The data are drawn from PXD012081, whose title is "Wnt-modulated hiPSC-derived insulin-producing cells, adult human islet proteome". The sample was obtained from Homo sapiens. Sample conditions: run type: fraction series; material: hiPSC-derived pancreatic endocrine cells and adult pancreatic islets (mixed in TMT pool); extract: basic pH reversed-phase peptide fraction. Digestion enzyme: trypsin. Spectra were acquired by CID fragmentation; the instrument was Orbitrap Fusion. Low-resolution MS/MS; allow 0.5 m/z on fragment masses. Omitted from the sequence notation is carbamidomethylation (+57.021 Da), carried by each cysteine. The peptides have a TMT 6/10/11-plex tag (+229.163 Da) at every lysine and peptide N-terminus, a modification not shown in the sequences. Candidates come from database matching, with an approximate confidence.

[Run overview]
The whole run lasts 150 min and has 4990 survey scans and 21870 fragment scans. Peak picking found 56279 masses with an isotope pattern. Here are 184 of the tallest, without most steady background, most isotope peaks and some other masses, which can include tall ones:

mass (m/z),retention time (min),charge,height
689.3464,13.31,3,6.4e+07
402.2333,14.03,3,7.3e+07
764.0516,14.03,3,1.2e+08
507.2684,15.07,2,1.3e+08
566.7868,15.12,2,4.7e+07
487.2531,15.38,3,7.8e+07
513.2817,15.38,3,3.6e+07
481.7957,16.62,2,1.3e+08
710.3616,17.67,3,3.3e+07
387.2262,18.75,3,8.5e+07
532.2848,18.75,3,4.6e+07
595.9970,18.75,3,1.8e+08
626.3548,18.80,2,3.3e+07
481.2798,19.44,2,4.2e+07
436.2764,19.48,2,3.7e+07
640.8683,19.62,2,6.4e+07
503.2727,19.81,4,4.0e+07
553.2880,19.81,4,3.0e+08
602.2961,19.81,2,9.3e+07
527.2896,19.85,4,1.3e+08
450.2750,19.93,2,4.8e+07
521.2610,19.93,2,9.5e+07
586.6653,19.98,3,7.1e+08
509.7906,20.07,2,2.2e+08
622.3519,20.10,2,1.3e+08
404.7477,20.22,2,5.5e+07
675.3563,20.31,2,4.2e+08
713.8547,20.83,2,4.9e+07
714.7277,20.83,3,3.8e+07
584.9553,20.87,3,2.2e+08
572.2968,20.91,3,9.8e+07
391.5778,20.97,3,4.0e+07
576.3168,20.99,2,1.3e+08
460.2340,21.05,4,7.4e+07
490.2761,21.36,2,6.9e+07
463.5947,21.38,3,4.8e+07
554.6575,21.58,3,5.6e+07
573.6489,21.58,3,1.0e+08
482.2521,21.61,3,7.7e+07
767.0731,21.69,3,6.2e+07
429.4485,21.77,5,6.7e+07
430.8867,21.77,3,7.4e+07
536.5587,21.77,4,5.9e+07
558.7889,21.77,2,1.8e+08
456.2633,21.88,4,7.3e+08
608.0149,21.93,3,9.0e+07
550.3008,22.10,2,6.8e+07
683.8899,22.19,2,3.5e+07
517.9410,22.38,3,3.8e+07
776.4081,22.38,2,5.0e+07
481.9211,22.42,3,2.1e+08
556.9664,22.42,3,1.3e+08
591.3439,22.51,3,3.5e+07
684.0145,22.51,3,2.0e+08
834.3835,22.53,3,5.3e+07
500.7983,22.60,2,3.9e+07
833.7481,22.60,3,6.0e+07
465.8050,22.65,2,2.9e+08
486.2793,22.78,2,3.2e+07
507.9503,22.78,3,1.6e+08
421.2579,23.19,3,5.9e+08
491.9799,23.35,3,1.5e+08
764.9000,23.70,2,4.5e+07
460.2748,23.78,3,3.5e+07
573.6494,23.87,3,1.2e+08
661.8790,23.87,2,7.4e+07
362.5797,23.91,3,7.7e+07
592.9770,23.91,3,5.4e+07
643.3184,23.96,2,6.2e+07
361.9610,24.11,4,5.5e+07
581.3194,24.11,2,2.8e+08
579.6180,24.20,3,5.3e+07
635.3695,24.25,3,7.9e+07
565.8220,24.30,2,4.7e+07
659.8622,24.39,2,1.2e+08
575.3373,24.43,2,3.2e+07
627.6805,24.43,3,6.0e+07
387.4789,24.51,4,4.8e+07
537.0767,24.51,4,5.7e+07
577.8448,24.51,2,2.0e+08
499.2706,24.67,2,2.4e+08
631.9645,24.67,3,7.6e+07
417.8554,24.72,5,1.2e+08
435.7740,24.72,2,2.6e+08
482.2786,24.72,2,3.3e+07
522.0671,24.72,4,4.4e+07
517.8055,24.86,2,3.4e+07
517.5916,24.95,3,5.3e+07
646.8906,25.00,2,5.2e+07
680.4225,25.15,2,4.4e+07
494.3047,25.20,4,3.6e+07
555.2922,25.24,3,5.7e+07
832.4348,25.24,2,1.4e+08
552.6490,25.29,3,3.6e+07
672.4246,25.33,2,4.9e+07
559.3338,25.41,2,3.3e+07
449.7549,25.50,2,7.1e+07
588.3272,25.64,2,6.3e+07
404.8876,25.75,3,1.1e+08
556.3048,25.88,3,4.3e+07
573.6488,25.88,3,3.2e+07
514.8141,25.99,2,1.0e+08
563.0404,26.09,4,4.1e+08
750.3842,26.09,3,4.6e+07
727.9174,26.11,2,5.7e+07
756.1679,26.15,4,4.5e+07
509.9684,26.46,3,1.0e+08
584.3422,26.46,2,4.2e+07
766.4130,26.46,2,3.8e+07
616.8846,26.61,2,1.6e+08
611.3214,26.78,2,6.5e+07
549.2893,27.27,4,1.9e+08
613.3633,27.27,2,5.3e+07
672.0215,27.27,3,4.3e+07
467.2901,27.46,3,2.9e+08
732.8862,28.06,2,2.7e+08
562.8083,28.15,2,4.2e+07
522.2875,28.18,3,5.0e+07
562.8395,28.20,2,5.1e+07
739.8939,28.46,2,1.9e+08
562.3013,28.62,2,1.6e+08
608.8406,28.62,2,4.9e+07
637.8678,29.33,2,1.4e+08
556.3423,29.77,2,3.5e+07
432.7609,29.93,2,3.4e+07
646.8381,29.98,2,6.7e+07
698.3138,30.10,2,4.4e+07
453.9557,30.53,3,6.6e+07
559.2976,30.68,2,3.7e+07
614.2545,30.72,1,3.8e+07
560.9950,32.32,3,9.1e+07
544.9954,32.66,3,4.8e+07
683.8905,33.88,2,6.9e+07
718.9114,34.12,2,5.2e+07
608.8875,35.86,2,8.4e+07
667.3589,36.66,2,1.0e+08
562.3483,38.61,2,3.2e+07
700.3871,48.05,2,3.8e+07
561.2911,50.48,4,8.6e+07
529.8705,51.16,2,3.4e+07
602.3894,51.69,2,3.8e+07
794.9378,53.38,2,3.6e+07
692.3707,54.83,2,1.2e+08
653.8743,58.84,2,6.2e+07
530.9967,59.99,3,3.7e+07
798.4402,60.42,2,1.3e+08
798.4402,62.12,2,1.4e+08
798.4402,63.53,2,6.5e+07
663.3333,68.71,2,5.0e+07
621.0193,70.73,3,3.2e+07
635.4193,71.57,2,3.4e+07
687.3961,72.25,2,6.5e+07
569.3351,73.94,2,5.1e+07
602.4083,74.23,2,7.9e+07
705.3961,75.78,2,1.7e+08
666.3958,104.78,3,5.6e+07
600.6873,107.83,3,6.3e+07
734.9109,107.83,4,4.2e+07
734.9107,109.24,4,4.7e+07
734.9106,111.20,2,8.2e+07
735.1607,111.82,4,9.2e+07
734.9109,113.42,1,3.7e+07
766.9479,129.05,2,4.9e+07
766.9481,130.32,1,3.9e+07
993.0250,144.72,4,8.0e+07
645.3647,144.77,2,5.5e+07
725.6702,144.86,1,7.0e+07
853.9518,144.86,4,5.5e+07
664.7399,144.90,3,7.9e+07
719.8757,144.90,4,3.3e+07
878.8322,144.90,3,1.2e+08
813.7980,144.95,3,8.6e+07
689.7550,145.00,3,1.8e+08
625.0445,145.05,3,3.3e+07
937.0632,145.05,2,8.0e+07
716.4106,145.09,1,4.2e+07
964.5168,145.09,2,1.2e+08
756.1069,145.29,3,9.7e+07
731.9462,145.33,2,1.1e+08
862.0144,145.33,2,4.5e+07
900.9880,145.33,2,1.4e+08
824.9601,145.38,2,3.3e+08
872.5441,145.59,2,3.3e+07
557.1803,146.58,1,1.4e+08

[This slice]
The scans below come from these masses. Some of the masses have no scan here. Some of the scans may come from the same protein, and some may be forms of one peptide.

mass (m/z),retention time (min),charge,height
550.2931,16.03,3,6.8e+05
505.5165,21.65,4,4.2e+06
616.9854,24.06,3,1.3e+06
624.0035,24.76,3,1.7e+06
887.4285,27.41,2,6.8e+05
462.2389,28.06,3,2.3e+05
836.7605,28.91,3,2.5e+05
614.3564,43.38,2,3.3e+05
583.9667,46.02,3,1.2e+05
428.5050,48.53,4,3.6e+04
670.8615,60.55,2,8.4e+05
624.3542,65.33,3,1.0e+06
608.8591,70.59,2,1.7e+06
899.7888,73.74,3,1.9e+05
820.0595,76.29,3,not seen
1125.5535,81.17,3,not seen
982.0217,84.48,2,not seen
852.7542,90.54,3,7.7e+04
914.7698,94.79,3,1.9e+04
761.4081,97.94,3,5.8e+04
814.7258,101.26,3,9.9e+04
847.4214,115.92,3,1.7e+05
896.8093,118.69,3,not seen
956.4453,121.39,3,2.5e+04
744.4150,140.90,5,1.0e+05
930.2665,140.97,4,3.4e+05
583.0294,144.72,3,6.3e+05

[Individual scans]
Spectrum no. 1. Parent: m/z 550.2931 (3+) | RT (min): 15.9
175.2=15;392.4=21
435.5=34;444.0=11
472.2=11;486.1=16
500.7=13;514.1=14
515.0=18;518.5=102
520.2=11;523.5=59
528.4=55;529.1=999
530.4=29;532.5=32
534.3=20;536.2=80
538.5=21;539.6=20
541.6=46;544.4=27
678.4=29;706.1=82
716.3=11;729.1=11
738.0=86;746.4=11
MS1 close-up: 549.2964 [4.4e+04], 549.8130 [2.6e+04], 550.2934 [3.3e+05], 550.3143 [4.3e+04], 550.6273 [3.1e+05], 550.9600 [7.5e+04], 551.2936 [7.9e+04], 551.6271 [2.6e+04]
Proposed peptide: RQILETM[Oxidation]QNDR
Chance of being right: 0.90
Runners-up: none found
From: Golgin subfamily A member 2 (GOLGA2, Q08379)
Annotation:
m/z 435.5: b5^2
m/z 532.5: y4
m/z 544.4: prec-H2O^3
m/z 738.0: b10^2

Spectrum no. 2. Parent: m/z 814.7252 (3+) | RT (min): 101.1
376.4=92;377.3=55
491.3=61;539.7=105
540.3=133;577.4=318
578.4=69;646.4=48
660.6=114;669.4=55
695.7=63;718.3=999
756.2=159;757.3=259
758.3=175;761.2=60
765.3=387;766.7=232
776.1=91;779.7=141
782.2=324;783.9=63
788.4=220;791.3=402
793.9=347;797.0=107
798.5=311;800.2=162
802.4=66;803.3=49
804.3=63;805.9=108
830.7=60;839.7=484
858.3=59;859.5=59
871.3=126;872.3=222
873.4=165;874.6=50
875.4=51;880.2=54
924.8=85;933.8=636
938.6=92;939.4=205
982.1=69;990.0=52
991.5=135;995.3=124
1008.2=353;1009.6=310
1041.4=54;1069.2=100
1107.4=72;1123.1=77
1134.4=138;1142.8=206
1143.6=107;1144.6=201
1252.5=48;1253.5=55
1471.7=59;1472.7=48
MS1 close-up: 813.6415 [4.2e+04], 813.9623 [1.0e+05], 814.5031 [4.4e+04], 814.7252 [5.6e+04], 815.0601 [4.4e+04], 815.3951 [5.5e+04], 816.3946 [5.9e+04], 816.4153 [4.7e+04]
Proposed peptide: MTDTERDQIDQDAQIFMR
Chance of being right: 0.99
Runners-up: none found
From: Syntaxin-18 (STX18, Q9P2W9)
Annotation:
m/z 539.7: b7^2
m/z 577.4: b3
m/z 578.4: b3 iso1
m/z 660.6: b9^2
m/z 718.3: b10^2
m/z 765.3: y6
m/z 782.2: b11^2
m/z 839.7: b12^2
m/z 880.2: y7
m/z 933.8: y15^2
m/z 939.4: b14^2
m/z 982.1: y16-H2O^2
m/z 995.3: b15^2
m/z 1008.2: y8
m/z 1041.4: y17^2
m/z 1069.2: b16^2
m/z 1134.4: b17^2

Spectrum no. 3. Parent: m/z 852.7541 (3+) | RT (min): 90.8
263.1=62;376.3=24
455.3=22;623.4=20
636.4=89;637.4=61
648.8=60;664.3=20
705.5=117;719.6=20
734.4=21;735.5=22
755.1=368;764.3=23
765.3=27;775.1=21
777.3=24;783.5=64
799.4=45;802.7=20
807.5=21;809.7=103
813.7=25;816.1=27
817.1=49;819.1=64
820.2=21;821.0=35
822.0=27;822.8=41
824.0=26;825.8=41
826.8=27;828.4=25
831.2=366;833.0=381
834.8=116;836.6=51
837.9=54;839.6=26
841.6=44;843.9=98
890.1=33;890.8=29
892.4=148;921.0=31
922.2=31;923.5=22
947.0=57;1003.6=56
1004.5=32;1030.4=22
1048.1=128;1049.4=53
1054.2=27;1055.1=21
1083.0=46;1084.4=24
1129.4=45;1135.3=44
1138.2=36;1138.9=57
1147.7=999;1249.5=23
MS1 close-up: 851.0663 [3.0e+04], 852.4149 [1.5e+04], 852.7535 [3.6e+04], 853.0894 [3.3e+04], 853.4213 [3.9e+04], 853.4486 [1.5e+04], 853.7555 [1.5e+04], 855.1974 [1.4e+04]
Proposed peptide: IQAEHSESGQLVGVDLNTGEPM[Oxidation]
Chance of being right: 0.75
Runners-up: IQAEHSESGQLVGVDLNTGEP[Oxidation]M, 0.25
The peaks do not settle the modification site.
From: T-complex protein 1 subunit zeta (CCT6A, P40227)
Annotation for the leading candidate:
m/z 263.1: y2
m/z 664.3: y6
m/z 705.5: b11^2
m/z 755.1: b12^2
m/z 777.3: y7
m/z 783.5: b13^2
m/z 833.0: b14^2
m/z 892.4: y8
m/z 947.0: b16^2
m/z 1147.7: b20^2 or y11

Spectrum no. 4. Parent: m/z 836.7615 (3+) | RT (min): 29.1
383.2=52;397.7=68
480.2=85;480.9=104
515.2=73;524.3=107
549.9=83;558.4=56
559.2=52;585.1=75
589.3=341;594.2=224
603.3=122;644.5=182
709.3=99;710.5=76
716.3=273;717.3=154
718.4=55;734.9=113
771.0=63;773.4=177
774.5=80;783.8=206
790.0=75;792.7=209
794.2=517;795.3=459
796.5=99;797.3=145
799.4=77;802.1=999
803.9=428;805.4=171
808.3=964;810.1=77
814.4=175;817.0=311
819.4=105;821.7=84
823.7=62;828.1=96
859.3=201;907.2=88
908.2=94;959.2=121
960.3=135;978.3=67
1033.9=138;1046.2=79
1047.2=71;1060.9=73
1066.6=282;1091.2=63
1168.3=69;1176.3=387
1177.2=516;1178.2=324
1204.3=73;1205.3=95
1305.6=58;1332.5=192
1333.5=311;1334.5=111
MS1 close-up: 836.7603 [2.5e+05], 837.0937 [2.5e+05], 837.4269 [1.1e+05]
Proposed peptide: ASGSALGGESSAQPTALPQGEHAR
Chance of being right: 0.99
Runners-up: none found
From: Protein GREB1 (GREB1, Q4ZG55)
Annotation:
m/z 397.7: y7^2
m/z 480.2: b9^2
m/z 585.1: b5-H2O
m/z 603.3: b5
m/z 716.3: b6
m/z 717.3: b6 iso1
m/z 773.4: b7
m/z 774.5: b7 iso1
m/z 794.2: y7
m/z 859.3: y17-H2O^2
m/z 907.2: y8
m/z 959.2: b9
m/z 960.3: y9-H2O
m/z 978.3: y9
m/z 1060.9: y22^2
m/z 1204.3: b12
m/z 1332.5: b13

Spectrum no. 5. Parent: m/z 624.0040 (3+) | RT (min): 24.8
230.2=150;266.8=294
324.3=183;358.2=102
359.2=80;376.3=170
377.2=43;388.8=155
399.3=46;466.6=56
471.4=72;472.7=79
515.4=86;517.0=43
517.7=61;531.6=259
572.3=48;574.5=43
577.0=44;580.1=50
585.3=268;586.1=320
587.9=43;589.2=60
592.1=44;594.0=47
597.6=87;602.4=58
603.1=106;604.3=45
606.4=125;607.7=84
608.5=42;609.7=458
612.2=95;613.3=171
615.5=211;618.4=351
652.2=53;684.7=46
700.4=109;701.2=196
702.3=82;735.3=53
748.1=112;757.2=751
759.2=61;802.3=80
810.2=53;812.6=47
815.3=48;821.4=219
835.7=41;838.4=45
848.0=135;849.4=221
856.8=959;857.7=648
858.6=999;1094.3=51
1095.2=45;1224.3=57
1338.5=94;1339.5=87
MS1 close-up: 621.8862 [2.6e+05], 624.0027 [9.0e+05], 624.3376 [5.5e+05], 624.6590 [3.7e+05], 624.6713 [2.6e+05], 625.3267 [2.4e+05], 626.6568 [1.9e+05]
Proposed peptide: QLTETYEEDRK
Chance of being right: 0.99
Runners-up: none found
From: Progesterone-induced-blocking factor 1 (PIBF1, Q8WXW3)
Annotation:
m/z 266.8: y2^2
m/z 324.3: y3^2
m/z 358.2: b1
m/z 376.3: y1
m/z 377.2: y1 iso1
m/z 388.8: y4^2
m/z 471.4: b2
m/z 515.4: y2-NH3
m/z 572.3: b3
m/z 585.3: y7^2
m/z 612.2: b8^2
m/z 618.4: prec-H2O^3
m/z 700.4: y9^2
m/z 701.2: b4
m/z 702.3: b4 iso1
m/z 748.1: b10^2 or y10-H2O^2
m/z 757.2: y10^2
m/z 802.3: b5
m/z 1338.5: b9
m/z 1339.5: b9 iso1

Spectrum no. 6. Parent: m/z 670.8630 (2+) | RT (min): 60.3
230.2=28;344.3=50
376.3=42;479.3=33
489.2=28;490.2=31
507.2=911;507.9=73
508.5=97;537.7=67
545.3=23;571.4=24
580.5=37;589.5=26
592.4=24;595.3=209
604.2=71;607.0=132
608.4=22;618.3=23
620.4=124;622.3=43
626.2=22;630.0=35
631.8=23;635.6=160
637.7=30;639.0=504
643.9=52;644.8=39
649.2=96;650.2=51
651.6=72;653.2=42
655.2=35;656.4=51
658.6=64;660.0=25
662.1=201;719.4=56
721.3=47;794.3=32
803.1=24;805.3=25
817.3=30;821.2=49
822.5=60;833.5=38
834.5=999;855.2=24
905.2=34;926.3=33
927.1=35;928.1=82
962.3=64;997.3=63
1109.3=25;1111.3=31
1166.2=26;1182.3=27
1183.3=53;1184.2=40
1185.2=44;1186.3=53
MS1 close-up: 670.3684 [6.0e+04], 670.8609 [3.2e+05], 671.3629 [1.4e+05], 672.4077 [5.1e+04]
Proposed peptide: NYIVDAGFGR
Chance of being right: 0.99
Runners-up: none found
From: Arylamine N-acetyltransferase 1 (NAT1, P18440)
Annotation:
m/z 344.3: b1
m/z 479.3: a2
m/z 507.2: y5 or b2
m/z 592.4: a3
m/z 604.2: y6-H2O
m/z 620.4: b3
m/z 622.3: y6
m/z 662.1: prec-H2O^2
m/z 719.4: b4
m/z 721.3: y7
m/z 834.5: y8 or b5

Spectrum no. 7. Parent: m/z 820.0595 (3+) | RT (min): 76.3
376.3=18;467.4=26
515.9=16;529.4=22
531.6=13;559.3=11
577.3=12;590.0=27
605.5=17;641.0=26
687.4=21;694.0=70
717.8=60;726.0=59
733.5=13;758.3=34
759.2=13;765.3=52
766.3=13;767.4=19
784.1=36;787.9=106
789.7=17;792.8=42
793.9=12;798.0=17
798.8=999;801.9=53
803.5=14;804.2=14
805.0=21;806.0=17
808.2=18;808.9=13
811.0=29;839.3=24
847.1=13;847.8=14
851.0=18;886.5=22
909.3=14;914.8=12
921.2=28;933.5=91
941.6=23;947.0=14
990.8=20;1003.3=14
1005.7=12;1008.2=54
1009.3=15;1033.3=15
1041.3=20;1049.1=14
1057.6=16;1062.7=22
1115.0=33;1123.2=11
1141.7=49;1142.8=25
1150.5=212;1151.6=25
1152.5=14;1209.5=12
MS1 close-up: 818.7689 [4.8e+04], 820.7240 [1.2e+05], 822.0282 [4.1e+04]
Against scan 2, this peptide measures about 16.00 Da heavier. Shared peaks include that scan's y6, y8 and y15^2.
Proposed peptide: M[Oxidation]TDTERDQIDQDAQIFMR
Chance of being right: 0.99
Runners-up: none found
From: Syntaxin-18 (STX18, Q9P2W9)
Annotation:
m/z 765.3: y6
m/z 766.3: y6 iso1
m/z 933.5: y15^2
m/z 1008.2: y8
m/z 1009.3: y8 iso1

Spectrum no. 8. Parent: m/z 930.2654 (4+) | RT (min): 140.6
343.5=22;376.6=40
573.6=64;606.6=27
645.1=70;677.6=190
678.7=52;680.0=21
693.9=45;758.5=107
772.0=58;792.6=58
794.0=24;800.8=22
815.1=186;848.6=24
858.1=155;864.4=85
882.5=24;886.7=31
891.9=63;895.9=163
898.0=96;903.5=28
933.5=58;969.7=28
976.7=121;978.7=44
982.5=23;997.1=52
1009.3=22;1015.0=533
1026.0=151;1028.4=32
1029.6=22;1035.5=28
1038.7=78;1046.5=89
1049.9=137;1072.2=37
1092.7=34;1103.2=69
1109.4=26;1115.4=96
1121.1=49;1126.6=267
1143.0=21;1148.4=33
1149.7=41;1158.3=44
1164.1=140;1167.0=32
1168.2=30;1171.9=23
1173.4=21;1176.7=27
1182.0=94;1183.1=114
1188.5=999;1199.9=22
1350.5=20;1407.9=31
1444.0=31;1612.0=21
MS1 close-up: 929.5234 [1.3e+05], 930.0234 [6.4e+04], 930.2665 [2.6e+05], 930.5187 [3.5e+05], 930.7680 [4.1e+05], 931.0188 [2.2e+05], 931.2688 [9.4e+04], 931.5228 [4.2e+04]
Proposed peptide: ITEAPASEKEIVEVKEENIEDATEK
Chance of being right: 0.99
Runners-up: none found
From: High mobility group nucleosome-binding domain-containing protein 5 (HMGN5, P82970)
Annotation:
m/z 343.5: b1
m/z 376.6: y1
m/z 573.6: b3
m/z 606.6: y3
m/z 677.6: y4
m/z 678.7: y4 iso1
m/z 792.6: y5
m/z 864.4: b12^2
m/z 895.9: b18^3
m/z 1015.0: b21^3
m/z 1026.0: y21^3
m/z 1046.5: y14^2

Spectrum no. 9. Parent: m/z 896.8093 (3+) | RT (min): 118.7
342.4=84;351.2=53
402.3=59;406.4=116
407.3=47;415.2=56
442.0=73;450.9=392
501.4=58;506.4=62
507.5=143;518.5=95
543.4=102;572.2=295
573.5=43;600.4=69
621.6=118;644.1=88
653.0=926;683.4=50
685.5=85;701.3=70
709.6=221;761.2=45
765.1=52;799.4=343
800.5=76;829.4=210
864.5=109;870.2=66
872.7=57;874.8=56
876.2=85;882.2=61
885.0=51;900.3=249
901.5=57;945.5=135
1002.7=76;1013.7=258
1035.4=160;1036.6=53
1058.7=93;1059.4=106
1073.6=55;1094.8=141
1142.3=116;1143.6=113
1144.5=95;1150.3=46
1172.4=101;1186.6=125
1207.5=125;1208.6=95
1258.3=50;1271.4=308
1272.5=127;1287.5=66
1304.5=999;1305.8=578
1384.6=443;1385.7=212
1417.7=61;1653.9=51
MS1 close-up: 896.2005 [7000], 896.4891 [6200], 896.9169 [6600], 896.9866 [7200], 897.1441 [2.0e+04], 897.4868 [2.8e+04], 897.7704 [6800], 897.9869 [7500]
Proposed peptide: SPEGTQALEELPGDHVNIAVQVR
Chance of being right: 0.99
Runners-up: none found
From: Insulin-like growth factor-binding protein-like 1 (IGFBPL1, Q8WX77)
Annotation:
m/z 402.3: y3
m/z 450.9: b7^2
m/z 501.4: y4
m/z 518.5: y9^2
m/z 543.4: b3
m/z 572.2: y5
m/z 653.0: y12^2
m/z 685.5: y6
m/z 701.3: b5
m/z 709.6: y13^2
m/z 799.4: y7
m/z 800.5: y7 iso1
m/z 829.4: b6 or y15-H2O^2
m/z 900.3: b7
m/z 901.5: b7 iso1
m/z 945.5: b16^2
m/z 1002.7: b17^2
m/z 1035.4: y9
m/z 1059.4: b18^2
m/z 1073.6: y20^2
m/z 1094.8: b19^2
m/z 1142.3: b9
m/z 1186.6: y22^2
m/z 1207.5: y11
m/z 1208.6: y11 iso1
m/z 1271.4: b10
m/z 1272.5: b10 iso1
m/z 1287.5: y12-NH3
m/z 1304.5: y12
m/z 1384.6: b11
m/z 1385.7: b11 iso1
m/z 1417.7: y13
m/z 1653.9: b14

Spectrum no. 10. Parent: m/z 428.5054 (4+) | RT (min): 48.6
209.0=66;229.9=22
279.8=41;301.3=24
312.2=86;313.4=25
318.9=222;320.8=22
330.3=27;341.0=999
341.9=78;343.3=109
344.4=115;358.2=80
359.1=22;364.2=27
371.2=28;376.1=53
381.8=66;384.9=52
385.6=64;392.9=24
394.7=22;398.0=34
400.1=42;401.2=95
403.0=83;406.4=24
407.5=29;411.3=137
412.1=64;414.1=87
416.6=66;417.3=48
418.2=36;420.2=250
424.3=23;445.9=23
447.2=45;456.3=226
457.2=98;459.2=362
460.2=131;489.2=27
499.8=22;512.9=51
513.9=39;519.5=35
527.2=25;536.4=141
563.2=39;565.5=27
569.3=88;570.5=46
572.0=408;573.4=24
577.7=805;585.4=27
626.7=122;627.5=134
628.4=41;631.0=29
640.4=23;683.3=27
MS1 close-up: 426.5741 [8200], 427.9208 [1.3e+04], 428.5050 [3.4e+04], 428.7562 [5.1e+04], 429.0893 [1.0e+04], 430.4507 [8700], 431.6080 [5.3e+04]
Proposed peptide: ILLANRNEVFHR
Chance of being right: 0.99
Runners-up: none found
From: Glutaryl-CoA dehydrogenase, mitochondrial (GCDH, Q92947)
Annotation:
m/z 312.2: y2
m/z 343.3: b1
m/z 344.4: y5^2
m/z 401.2: y6^2
m/z 456.3: b2
m/z 459.2: y3
m/z 460.2: y3 iso1
m/z 536.4: y8^2
m/z 569.3: b3
m/z 572.0: y9^2
m/z 577.7: b8^2
m/z 626.7: b9^2
m/z 640.4: b4

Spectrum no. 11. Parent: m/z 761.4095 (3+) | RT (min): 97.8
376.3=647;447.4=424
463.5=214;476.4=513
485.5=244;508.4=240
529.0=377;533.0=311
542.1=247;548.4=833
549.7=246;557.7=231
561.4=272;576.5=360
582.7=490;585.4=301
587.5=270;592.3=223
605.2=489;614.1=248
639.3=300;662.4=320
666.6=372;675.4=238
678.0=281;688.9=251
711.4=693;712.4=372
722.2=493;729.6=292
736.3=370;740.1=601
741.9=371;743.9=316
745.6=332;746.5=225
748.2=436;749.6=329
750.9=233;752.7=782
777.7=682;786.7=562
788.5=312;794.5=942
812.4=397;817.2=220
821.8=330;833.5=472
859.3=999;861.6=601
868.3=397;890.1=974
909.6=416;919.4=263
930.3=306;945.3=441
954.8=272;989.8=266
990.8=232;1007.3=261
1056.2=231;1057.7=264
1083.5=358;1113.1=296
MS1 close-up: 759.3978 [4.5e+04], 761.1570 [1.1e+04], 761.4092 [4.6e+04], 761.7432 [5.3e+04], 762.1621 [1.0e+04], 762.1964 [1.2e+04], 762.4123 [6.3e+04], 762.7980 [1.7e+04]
Proposed peptide: GTHDLDTLSGPFTYTAK
Chance of being right: 0.99
Runners-up: none found
From: Phenylalanine--tRNA ligase beta subunit (FARSB, Q9NSD9)
Annotation:
m/z 376.3: y1
m/z 447.4: y2
m/z 485.5: b7^2
m/z 542.1: b8^2
m/z 548.4: y3
m/z 557.7: y8^2
m/z 585.4: b9^2
m/z 614.1: b10^2
m/z 662.4: b11^2
m/z 711.4: y4
m/z 712.4: y4 iso1
m/z 736.3: b12^2
m/z 786.7: b13^2
m/z 812.4: y5
m/z 821.8: y13^2
m/z 868.3: b6 or b14^2

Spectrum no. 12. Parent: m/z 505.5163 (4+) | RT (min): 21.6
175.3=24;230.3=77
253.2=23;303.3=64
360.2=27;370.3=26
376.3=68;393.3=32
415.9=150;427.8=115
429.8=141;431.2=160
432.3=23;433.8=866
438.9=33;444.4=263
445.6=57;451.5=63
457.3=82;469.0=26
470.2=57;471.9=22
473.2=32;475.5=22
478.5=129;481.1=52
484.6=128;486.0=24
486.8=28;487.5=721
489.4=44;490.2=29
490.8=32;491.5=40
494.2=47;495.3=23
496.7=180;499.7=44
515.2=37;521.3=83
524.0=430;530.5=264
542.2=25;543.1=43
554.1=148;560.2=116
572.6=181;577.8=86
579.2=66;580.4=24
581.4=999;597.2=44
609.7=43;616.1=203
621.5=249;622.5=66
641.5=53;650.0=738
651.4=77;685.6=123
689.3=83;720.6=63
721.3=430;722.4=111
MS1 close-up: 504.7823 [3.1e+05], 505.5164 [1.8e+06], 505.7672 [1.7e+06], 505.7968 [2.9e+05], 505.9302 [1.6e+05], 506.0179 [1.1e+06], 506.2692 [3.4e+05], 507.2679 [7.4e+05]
Proposed peptide: YWAAHDKEEAANR
Chance of being right: 0.99
Runners-up: none found
From: Contactin-1 (CNTN1, Q12860)
Annotation:
m/z 360.2: y3
m/z 429.8: b5^2
m/z 431.2: y4
m/z 432.3: y4 iso1
m/z 433.8: y9^3
m/z 444.4: b7^3
m/z 457.3: y10^3
m/z 487.5: b6^2 or b8^3
m/z 524.0: y7^2
m/z 530.5: b9^3
m/z 554.1: b10^3
m/z 560.2: y5
m/z 577.8: b11^3
m/z 579.2: b2
m/z 580.4: b2 iso1
m/z 581.4: y8^2
m/z 650.0: y9^2
m/z 685.6: y10^2
m/z 689.3: y6
m/z 721.3: b4 or y11^2

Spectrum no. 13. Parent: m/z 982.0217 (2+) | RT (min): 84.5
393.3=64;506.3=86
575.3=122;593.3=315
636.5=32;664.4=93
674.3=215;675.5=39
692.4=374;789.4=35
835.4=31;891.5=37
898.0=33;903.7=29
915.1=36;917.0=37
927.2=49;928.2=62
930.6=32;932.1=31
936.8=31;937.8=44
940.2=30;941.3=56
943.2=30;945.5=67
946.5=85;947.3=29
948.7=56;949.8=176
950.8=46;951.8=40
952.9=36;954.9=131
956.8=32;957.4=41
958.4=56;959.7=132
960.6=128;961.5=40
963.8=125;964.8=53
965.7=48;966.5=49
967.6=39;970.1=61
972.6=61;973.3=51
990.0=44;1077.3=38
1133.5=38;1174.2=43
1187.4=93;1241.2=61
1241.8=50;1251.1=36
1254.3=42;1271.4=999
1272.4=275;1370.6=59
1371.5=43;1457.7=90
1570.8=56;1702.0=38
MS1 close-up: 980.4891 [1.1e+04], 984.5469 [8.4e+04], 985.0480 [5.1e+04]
Proposed peptide: YLSVPPSPNISTSESR
Chance of being right: 0.99
Runners-up: none found
From: Death-inducer obliterator 1 (DIDO1, Q9BTC0)
Annotation:
m/z 393.3: b1
m/z 506.3: b2
m/z 575.3: b3-H2O
m/z 593.3: b3
m/z 636.5: y12^2
m/z 664.4: a4
m/z 674.3: b4-H2O
m/z 675.5: b4-H2O iso1
m/z 692.4: b4
m/z 789.4: b5
m/z 945.5: a7
m/z 1271.4: y12
m/z 1272.4: y12 iso1
m/z 1370.6: y13
m/z 1371.5: y13 iso1
m/z 1457.7: y14
m/z 1570.8: y15
m/z 1702.0: b14

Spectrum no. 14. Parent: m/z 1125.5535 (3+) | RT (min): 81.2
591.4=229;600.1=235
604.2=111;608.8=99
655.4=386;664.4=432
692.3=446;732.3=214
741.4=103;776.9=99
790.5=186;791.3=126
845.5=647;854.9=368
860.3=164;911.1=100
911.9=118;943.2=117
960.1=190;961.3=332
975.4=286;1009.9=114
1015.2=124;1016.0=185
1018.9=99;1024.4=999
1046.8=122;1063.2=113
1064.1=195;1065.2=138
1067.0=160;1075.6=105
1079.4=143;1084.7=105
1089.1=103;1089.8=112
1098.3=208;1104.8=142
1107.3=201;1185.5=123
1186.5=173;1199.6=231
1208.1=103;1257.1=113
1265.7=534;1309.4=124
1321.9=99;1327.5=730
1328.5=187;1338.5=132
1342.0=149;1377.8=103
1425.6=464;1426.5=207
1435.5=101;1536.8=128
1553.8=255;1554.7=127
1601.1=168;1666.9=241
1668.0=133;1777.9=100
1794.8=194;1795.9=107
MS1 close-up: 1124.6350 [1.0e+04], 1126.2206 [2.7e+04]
Proposed peptide: FEGEPATHTQPGVQLQSNTYDLQESNVR
Chance of being right: 0.99
Runners-up: none found
From: Septin-6 (SEPTIN6, Q14141)
Annotation:
m/z 604.2: y5
m/z 664.4: b10^2
m/z 692.3: b4
m/z 732.3: y6
m/z 741.4: b12^2
m/z 845.5: y7
m/z 854.9: b14^2
m/z 860.3: b6
m/z 911.9: b15^2
m/z 961.3: b7
m/z 975.4: b16^2
m/z 1018.9: b17^2
m/z 1024.4: y18^2
m/z 1067.0: b18-H2O^2
m/z 1098.3: b8
m/z 1199.6: b9
m/z 1265.7: b21^2
m/z 1327.5: b10
m/z 1328.5: b10 iso1
m/z 1338.5: y11
m/z 1342.0: y24^2
m/z 1425.6: y12
m/z 1426.5: y12 iso1
m/z 1435.5: y26^2
m/z 1553.8: y13
m/z 1554.7: y13 iso1
m/z 1601.1: b27^2
m/z 1666.9: y14
m/z 1668.0: y14 iso1
m/z 1794.8: y15
m/z 1795.9: y15 iso1

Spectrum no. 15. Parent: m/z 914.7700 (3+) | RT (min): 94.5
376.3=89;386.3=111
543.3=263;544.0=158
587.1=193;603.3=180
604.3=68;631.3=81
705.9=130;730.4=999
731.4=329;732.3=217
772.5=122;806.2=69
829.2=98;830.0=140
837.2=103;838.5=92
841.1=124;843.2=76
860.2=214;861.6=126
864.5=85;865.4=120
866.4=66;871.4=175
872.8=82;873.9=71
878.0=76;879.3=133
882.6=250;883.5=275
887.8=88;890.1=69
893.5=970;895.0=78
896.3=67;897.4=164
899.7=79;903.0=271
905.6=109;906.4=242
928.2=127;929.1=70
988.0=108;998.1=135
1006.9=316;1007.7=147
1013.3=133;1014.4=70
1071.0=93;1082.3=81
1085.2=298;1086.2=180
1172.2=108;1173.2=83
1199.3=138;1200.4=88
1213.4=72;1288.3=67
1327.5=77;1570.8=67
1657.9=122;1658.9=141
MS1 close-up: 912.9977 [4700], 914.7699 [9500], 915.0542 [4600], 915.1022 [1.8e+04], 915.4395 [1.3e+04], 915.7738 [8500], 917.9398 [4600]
Proposed peptide: CQLVPWSVQQDSPGAQEGCGPGR
Chance of being right: 0.99
Runners-up: none found
From: Thrombospondin type-1 domain-containing protein 7A (THSD7A, Q9UPZ6)
Annotation:
m/z 543.3: y11^2
m/z 587.1: y12^2
m/z 603.3: y6 or a3
m/z 631.3: b3
m/z 730.4: b4
m/z 731.4: b4 iso1
m/z 772.5: y15^2
m/z 829.2: b12^2
m/z 843.2: y8-NH3
m/z 860.2: y8
m/z 865.4: y17^2
m/z 878.0: b13^2
m/z 897.4: b14-H2O^2
m/z 906.4: b14^2
m/z 1006.9: y19^2
m/z 1013.3: b6
m/z 1014.4: b6 iso1
m/z 1071.0: b17^2
m/z 1082.3: b7-H2O
m/z 1085.2: y11
m/z 1086.2: y11 iso1
m/z 1172.2: y12
m/z 1173.2: y12 iso1
m/z 1199.3: b8
m/z 1200.4: b8 iso1
m/z 1327.5: b9
m/z 1570.8: b11
m/z 1657.9: b12
m/z 1658.9: b12 iso1

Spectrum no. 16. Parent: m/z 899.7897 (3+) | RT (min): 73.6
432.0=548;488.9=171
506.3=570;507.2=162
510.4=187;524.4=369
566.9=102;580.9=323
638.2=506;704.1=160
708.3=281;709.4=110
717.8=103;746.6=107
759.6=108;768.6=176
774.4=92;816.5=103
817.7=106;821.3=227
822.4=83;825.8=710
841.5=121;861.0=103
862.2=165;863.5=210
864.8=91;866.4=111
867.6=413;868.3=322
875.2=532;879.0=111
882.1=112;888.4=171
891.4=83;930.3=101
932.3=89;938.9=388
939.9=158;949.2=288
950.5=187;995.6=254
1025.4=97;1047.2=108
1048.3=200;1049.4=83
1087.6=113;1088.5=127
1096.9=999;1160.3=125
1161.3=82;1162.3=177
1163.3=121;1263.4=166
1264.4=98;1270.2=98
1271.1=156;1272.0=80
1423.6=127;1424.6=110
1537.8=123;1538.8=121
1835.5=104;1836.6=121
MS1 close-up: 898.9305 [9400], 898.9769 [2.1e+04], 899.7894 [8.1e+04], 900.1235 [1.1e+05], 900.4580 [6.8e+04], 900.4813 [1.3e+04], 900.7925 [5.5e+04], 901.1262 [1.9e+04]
Proposed peptide: KCN[Deamidated]GGAINCTNVQISDSPFR
Chance of being right: 0.98
Runners-up: none found
From: Inorganic pyrophosphatase 2, mitochondrial (PPA2, Q9H2U2)
Annotation:
m/z 432.0: b3^2
m/z 488.9: b5^2 or y4-NH3
m/z 506.3: y4
m/z 507.2: y4 iso1
m/z 524.4: b6^2
m/z 580.9: b7^2
m/z 638.2: b8^2
m/z 708.3: y6
m/z 709.4: y6 iso1
m/z 717.8: b9^2
m/z 821.3: y7
m/z 822.4: y7 iso1
m/z 825.8: y14^2
m/z 862.2: b3
m/z 875.2: b12^2
m/z 891.4: a4
m/z 932.3: y8-NH3
m/z 938.9: b13^2
m/z 949.2: y8
m/z 995.6: b14^2
m/z 1048.3: y9
m/z 1049.4: y9 iso1
m/z 1087.6: b16-H2O^2
m/z 1096.9: b16^2
m/z 1160.3: b7
m/z 1161.3: b7 iso1
m/z 1162.3: y10
m/z 1163.3: y10 iso1
m/z 1263.4: y11
m/z 1264.4: y11 iso1
m/z 1423.6: y12
m/z 1424.6: y12 iso1
m/z 1835.5: y17
m/z 1836.6: y17 iso1

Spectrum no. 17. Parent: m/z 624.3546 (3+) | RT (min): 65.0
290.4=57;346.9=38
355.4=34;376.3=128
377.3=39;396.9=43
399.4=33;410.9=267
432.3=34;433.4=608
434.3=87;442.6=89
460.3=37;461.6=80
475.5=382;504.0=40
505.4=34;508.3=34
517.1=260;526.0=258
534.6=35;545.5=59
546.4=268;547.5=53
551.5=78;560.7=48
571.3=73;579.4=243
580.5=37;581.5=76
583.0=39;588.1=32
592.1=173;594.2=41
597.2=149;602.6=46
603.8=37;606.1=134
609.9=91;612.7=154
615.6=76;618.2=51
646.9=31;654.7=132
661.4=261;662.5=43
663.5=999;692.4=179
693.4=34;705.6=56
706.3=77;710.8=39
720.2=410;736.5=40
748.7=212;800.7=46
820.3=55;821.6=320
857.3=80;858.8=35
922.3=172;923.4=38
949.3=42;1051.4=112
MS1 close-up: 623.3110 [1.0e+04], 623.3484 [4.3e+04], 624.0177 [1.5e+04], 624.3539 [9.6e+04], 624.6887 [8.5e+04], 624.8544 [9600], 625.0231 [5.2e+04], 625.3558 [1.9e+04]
Proposed peptide: IVHLQETCDLGK
Chance of being right: 0.99
Runners-up: none found
From: Neurolysin, mitochondrial (NLN, Q9BYT8)
Annotation:
m/z 376.3: y1
m/z 377.3: y1 iso1
m/z 410.9: b5^2
m/z 433.4: y2
m/z 434.3: y2 iso1
m/z 475.5: b6^2
m/z 517.1: b7-H2O^2
m/z 526.0: b7^2
m/z 546.4: y3
m/z 547.5: y3 iso1
m/z 579.4: b3
m/z 580.5: b3 iso1
m/z 606.1: b8^2
m/z 646.9: y9^2
m/z 661.4: y4
m/z 662.5: y4 iso1
m/z 663.5: b9^2
m/z 692.4: b4
m/z 693.4: b4 iso1
m/z 720.2: b10^2
m/z 748.7: b11^2
m/z 821.6: y5
m/z 1051.4: y7

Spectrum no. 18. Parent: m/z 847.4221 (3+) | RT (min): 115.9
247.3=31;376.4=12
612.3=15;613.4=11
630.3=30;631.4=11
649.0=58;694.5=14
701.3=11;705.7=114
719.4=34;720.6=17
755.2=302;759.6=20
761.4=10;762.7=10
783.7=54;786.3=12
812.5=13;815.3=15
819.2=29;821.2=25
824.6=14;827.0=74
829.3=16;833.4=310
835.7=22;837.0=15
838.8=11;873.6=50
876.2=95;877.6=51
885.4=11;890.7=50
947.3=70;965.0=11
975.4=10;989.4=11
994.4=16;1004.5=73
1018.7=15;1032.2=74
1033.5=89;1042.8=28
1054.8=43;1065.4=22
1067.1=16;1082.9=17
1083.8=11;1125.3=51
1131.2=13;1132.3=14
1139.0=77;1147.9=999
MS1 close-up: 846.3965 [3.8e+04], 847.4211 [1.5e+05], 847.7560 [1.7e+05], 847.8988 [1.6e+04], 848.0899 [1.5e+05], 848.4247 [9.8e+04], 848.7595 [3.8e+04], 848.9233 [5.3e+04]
Proposed peptide: IQAEHSESGQLVGVDLNTGEPM
Chance of being right: 0.99
Runners-up: none found
From: T-complex protein 1 subunit zeta (CCT6A, P40227)
Annotation:
m/z 247.3: y2
m/z 630.3: y6-H2O
m/z 631.4: y6-H2O iso1
m/z 649.0: b10^2
m/z 705.7: b11^2
m/z 755.2: b12^2
m/z 833.4: b14^2
m/z 876.2: y8
m/z 890.7: b15^2
m/z 947.3: b16^2
m/z 1032.2: y10
m/z 1054.8: b18^2
m/z 1147.9: b20^2

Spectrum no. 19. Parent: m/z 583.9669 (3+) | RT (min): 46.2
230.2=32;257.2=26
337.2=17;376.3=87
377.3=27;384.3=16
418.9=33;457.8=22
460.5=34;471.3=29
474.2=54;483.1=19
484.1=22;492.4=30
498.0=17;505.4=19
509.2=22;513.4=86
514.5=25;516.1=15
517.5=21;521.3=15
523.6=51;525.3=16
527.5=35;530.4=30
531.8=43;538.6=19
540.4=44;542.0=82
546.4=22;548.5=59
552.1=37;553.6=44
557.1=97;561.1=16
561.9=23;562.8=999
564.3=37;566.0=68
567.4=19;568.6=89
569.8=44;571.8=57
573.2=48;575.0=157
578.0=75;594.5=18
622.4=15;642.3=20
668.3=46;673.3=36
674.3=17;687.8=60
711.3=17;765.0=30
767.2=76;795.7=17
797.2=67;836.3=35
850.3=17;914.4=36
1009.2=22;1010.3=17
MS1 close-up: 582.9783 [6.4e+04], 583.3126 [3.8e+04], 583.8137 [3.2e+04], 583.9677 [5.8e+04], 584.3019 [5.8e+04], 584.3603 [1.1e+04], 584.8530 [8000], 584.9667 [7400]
Proposed peptide: GYAFVM[Oxidation]YCHK
Chance of being right: 0.99
Runners-up: none found
From: RNA-binding protein 47 (RBM47, A0AV96)
Annotation:
m/z 376.3: y1
m/z 377.3: y1 iso1
m/z 457.8: b6^2
m/z 492.4: y5^2
m/z 513.4: y2
m/z 514.5: y2 iso1
m/z 542.0: y6^2
m/z 668.3: b4
m/z 673.3: y3
m/z 674.3: y3 iso1
m/z 687.8: b9^2
m/z 836.3: y4
m/z 914.4: b6

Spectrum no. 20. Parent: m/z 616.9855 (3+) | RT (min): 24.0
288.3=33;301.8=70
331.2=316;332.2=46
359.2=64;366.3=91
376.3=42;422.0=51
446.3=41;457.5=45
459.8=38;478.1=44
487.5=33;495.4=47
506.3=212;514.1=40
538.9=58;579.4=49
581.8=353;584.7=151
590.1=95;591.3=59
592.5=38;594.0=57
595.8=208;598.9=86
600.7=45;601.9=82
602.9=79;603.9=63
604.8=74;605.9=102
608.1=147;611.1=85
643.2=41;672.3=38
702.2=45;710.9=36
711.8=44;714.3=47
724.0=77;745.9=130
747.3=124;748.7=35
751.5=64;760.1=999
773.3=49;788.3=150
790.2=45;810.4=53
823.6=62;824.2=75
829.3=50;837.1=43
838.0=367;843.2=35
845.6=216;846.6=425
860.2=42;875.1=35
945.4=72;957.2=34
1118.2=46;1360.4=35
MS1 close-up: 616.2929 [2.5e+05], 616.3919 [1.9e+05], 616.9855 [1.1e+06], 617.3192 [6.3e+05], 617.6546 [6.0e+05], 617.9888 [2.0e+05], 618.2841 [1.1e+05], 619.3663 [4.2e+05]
Proposed peptide: EFIQQNEERDGVR
Chance of being right: 0.99
Runners-up: none found
From: Protein transport protein Sec23A (SEC23A, Q15436) (or a close relative)
Annotation:
m/z 331.2: y3 or a1
m/z 359.2: b1
m/z 366.3: y6^2
m/z 446.3: y4
m/z 495.4: b6^2
m/z 506.3: b2
m/z 611.1: prec-H2O^3
m/z 672.3: y11^2
m/z 745.9: y12^2
m/z 747.3: b4
m/z 760.1: b10^2
m/z 788.3: b11^2
m/z 838.0: b12^2

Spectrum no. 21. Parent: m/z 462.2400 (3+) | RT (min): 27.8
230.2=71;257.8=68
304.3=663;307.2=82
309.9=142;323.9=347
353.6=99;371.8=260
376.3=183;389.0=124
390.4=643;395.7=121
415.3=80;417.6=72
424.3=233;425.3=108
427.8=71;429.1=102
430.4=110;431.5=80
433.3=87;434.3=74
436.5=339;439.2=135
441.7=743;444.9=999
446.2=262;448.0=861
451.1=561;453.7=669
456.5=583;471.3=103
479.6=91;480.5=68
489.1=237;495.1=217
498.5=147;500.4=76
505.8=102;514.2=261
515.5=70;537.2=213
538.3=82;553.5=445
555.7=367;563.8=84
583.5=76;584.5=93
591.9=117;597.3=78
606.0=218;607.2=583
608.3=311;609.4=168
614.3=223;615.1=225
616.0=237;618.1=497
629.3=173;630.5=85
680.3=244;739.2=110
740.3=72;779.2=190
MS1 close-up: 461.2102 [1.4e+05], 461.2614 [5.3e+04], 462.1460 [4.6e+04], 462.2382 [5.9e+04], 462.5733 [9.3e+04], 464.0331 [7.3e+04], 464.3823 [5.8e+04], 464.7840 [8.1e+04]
Proposed peptide: RMEMAFNTR
Chance of being right: 0.98
Runners-up: none found
From: Neurolysin, mitochondrial (NLN, Q9BYT8)
Annotation:
m/z 323.9: b3^2
m/z 390.4: y3
m/z 456.5: prec-H2O^3
m/z 498.5: b6^2
m/z 537.2: y4
m/z 538.3: y4 iso1
m/z 555.7: b7^2
m/z 606.0: b8^2
m/z 739.2: y6

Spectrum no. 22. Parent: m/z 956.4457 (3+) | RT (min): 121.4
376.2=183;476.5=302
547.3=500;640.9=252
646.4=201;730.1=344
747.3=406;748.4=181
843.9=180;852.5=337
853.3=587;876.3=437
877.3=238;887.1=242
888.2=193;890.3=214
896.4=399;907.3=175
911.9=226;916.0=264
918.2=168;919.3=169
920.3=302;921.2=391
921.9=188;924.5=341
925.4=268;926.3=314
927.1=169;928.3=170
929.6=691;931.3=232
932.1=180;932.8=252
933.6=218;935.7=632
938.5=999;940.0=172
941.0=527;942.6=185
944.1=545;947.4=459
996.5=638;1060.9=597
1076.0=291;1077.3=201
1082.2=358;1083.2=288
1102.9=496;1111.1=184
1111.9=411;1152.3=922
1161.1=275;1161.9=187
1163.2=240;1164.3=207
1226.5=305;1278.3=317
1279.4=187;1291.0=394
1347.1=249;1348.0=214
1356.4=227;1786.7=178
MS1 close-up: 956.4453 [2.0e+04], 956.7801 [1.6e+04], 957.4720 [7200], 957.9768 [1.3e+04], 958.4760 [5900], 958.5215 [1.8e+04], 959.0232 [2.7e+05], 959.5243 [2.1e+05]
Proposed peptide: NSHSNSLISECMDSEAETVMQLR
Chance of being right: 0.99
Runners-up: none found
From: Neuron navigator 2 (NAV2, Q8IVL1)
Annotation:
m/z 547.3: y4
m/z 646.4: y5
m/z 730.1: b11^2
m/z 747.3: y6
m/z 748.4: y6 iso1
m/z 843.9: b13-H2O^2
m/z 853.3: b13^2
m/z 876.3: y7
m/z 877.3: y7 iso1
m/z 896.4: b14^2
m/z 947.4: y8
m/z 996.5: b16^2
m/z 1060.9: b17^2
m/z 1082.2: b8
m/z 1083.2: b8 iso1
m/z 1111.9: b18^2
m/z 1161.1: b19^2
m/z 1163.2: y10
m/z 1164.3: y10 iso1
m/z 1226.5: b20^2
m/z 1278.3: y11
m/z 1279.4: y11 iso1
m/z 1291.0: b21^2
m/z 1347.1: b22^2

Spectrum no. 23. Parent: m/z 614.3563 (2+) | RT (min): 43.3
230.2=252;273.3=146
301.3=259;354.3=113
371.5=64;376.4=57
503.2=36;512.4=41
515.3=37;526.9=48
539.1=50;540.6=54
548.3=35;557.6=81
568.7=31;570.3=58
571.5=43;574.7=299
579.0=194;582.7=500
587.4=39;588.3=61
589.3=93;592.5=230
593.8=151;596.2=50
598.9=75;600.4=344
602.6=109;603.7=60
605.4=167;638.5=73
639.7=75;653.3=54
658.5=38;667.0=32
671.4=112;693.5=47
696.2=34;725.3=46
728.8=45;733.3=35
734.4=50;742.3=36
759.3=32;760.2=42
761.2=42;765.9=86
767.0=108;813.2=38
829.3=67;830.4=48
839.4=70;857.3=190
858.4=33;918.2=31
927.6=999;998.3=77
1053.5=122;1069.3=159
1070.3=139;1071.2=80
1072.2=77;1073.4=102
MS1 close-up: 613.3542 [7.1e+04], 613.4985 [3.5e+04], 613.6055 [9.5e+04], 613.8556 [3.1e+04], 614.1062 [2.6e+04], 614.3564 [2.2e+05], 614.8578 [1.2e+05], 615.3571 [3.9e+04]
Proposed peptide: APATTWPVR
Chance of being right: 0.99
Runners-up: none found
From: Armadillo repeat-containing X-linked protein 1 (ARMCX1, Q9P291)
Annotation:
m/z 273.3: a1
m/z 301.3: b1
m/z 354.3: y3-NH3
m/z 557.6: y4
m/z 570.3: b4
m/z 605.4: prec-H2O^2
m/z 653.3: b5-H2O
m/z 658.5: y5
m/z 671.4: b5
m/z 839.4: b6-H2O
m/z 857.3: b6
m/z 858.4: b6 iso1
m/z 927.6: y8
m/z 1053.5: b8

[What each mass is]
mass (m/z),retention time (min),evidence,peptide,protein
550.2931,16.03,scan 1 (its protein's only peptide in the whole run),RQILETM[Oxidation]QNDR,GOLGA2 (rests on one peptide)
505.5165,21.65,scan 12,YWAAHDKEEAANR,CNTN1
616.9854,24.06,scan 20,EFIQQNEERDGVR,SEC23A (or a close relative)
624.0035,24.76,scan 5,QLTETYEEDRK,PIBF1
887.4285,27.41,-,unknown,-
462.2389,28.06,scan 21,RMEMAFNTR,NLN
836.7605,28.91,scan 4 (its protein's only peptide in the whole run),ASGSALGGESSAQPTALPQGEHAR,GREB1 (rests on one peptide)
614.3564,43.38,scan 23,APATTWPVR,ARMCX1
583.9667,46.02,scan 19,GYAFVM[Oxidation]YCHK,RBM47
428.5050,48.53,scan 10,ILLANRNEVFHR,GCDH
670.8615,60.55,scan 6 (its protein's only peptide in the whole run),NYIVDAGFGR,NAT1 (rests on one peptide)
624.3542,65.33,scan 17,IVHLQETCDLGK,NLN
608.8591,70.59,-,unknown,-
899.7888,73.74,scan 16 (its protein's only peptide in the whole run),KCN[Deamidated]GGAINCTNVQISDSPFR,PPA2 (rests on one peptide)
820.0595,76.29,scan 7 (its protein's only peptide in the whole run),M[Oxidation]TDTERDQIDQDAQIFMR,STX18 (rests on one peptide)
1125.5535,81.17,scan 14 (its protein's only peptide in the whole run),FEGEPATHTQPGVQLQSNTYDLQESNVR,SEPTIN6 (rests on one peptide)
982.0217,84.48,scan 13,YLSVPPSPNISTSESR,DIDO1
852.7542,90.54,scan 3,IQAEHSESGQLVGVDLNTGEPM[Oxidation] (site uncertain),CCT6A
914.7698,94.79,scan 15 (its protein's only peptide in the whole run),CQLVPWSVQQDSPGAQEGCGPGR,THSD7A (rests on one peptide)
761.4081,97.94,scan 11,GTHDLDTLSGPFTYTAK,FARSB
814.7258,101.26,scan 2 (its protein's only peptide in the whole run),MTDTERDQIDQDAQIFMR,STX18 (rests on one peptide)
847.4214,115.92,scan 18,IQAEHSESGQLVGVDLNTGEPM,CCT6A
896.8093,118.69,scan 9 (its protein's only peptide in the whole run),SPEGTQALEELPGDHVNIAVQVR,IGFBPL1 (rests on one peptide)
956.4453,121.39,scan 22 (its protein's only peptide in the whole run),NSHSNSLISECMDSEAETVMQLR,NAV2 (rests on one peptide)
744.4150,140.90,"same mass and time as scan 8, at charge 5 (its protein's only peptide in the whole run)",ITEAPASEKEIVEVKEENIEDATEK,HMGN5 (rests on one peptide)
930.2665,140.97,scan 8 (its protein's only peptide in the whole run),ITEAPASEKEIVEVKEENIEDATEK,HMGN5 (rests on one peptide)
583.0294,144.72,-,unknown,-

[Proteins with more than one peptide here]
- Scans 17 and 21: 2 peptides of Neurolysin, mitochondrial (NLN, Q9BYT8). These scans cover residues 146-157 and 263-271 of its 704 residues.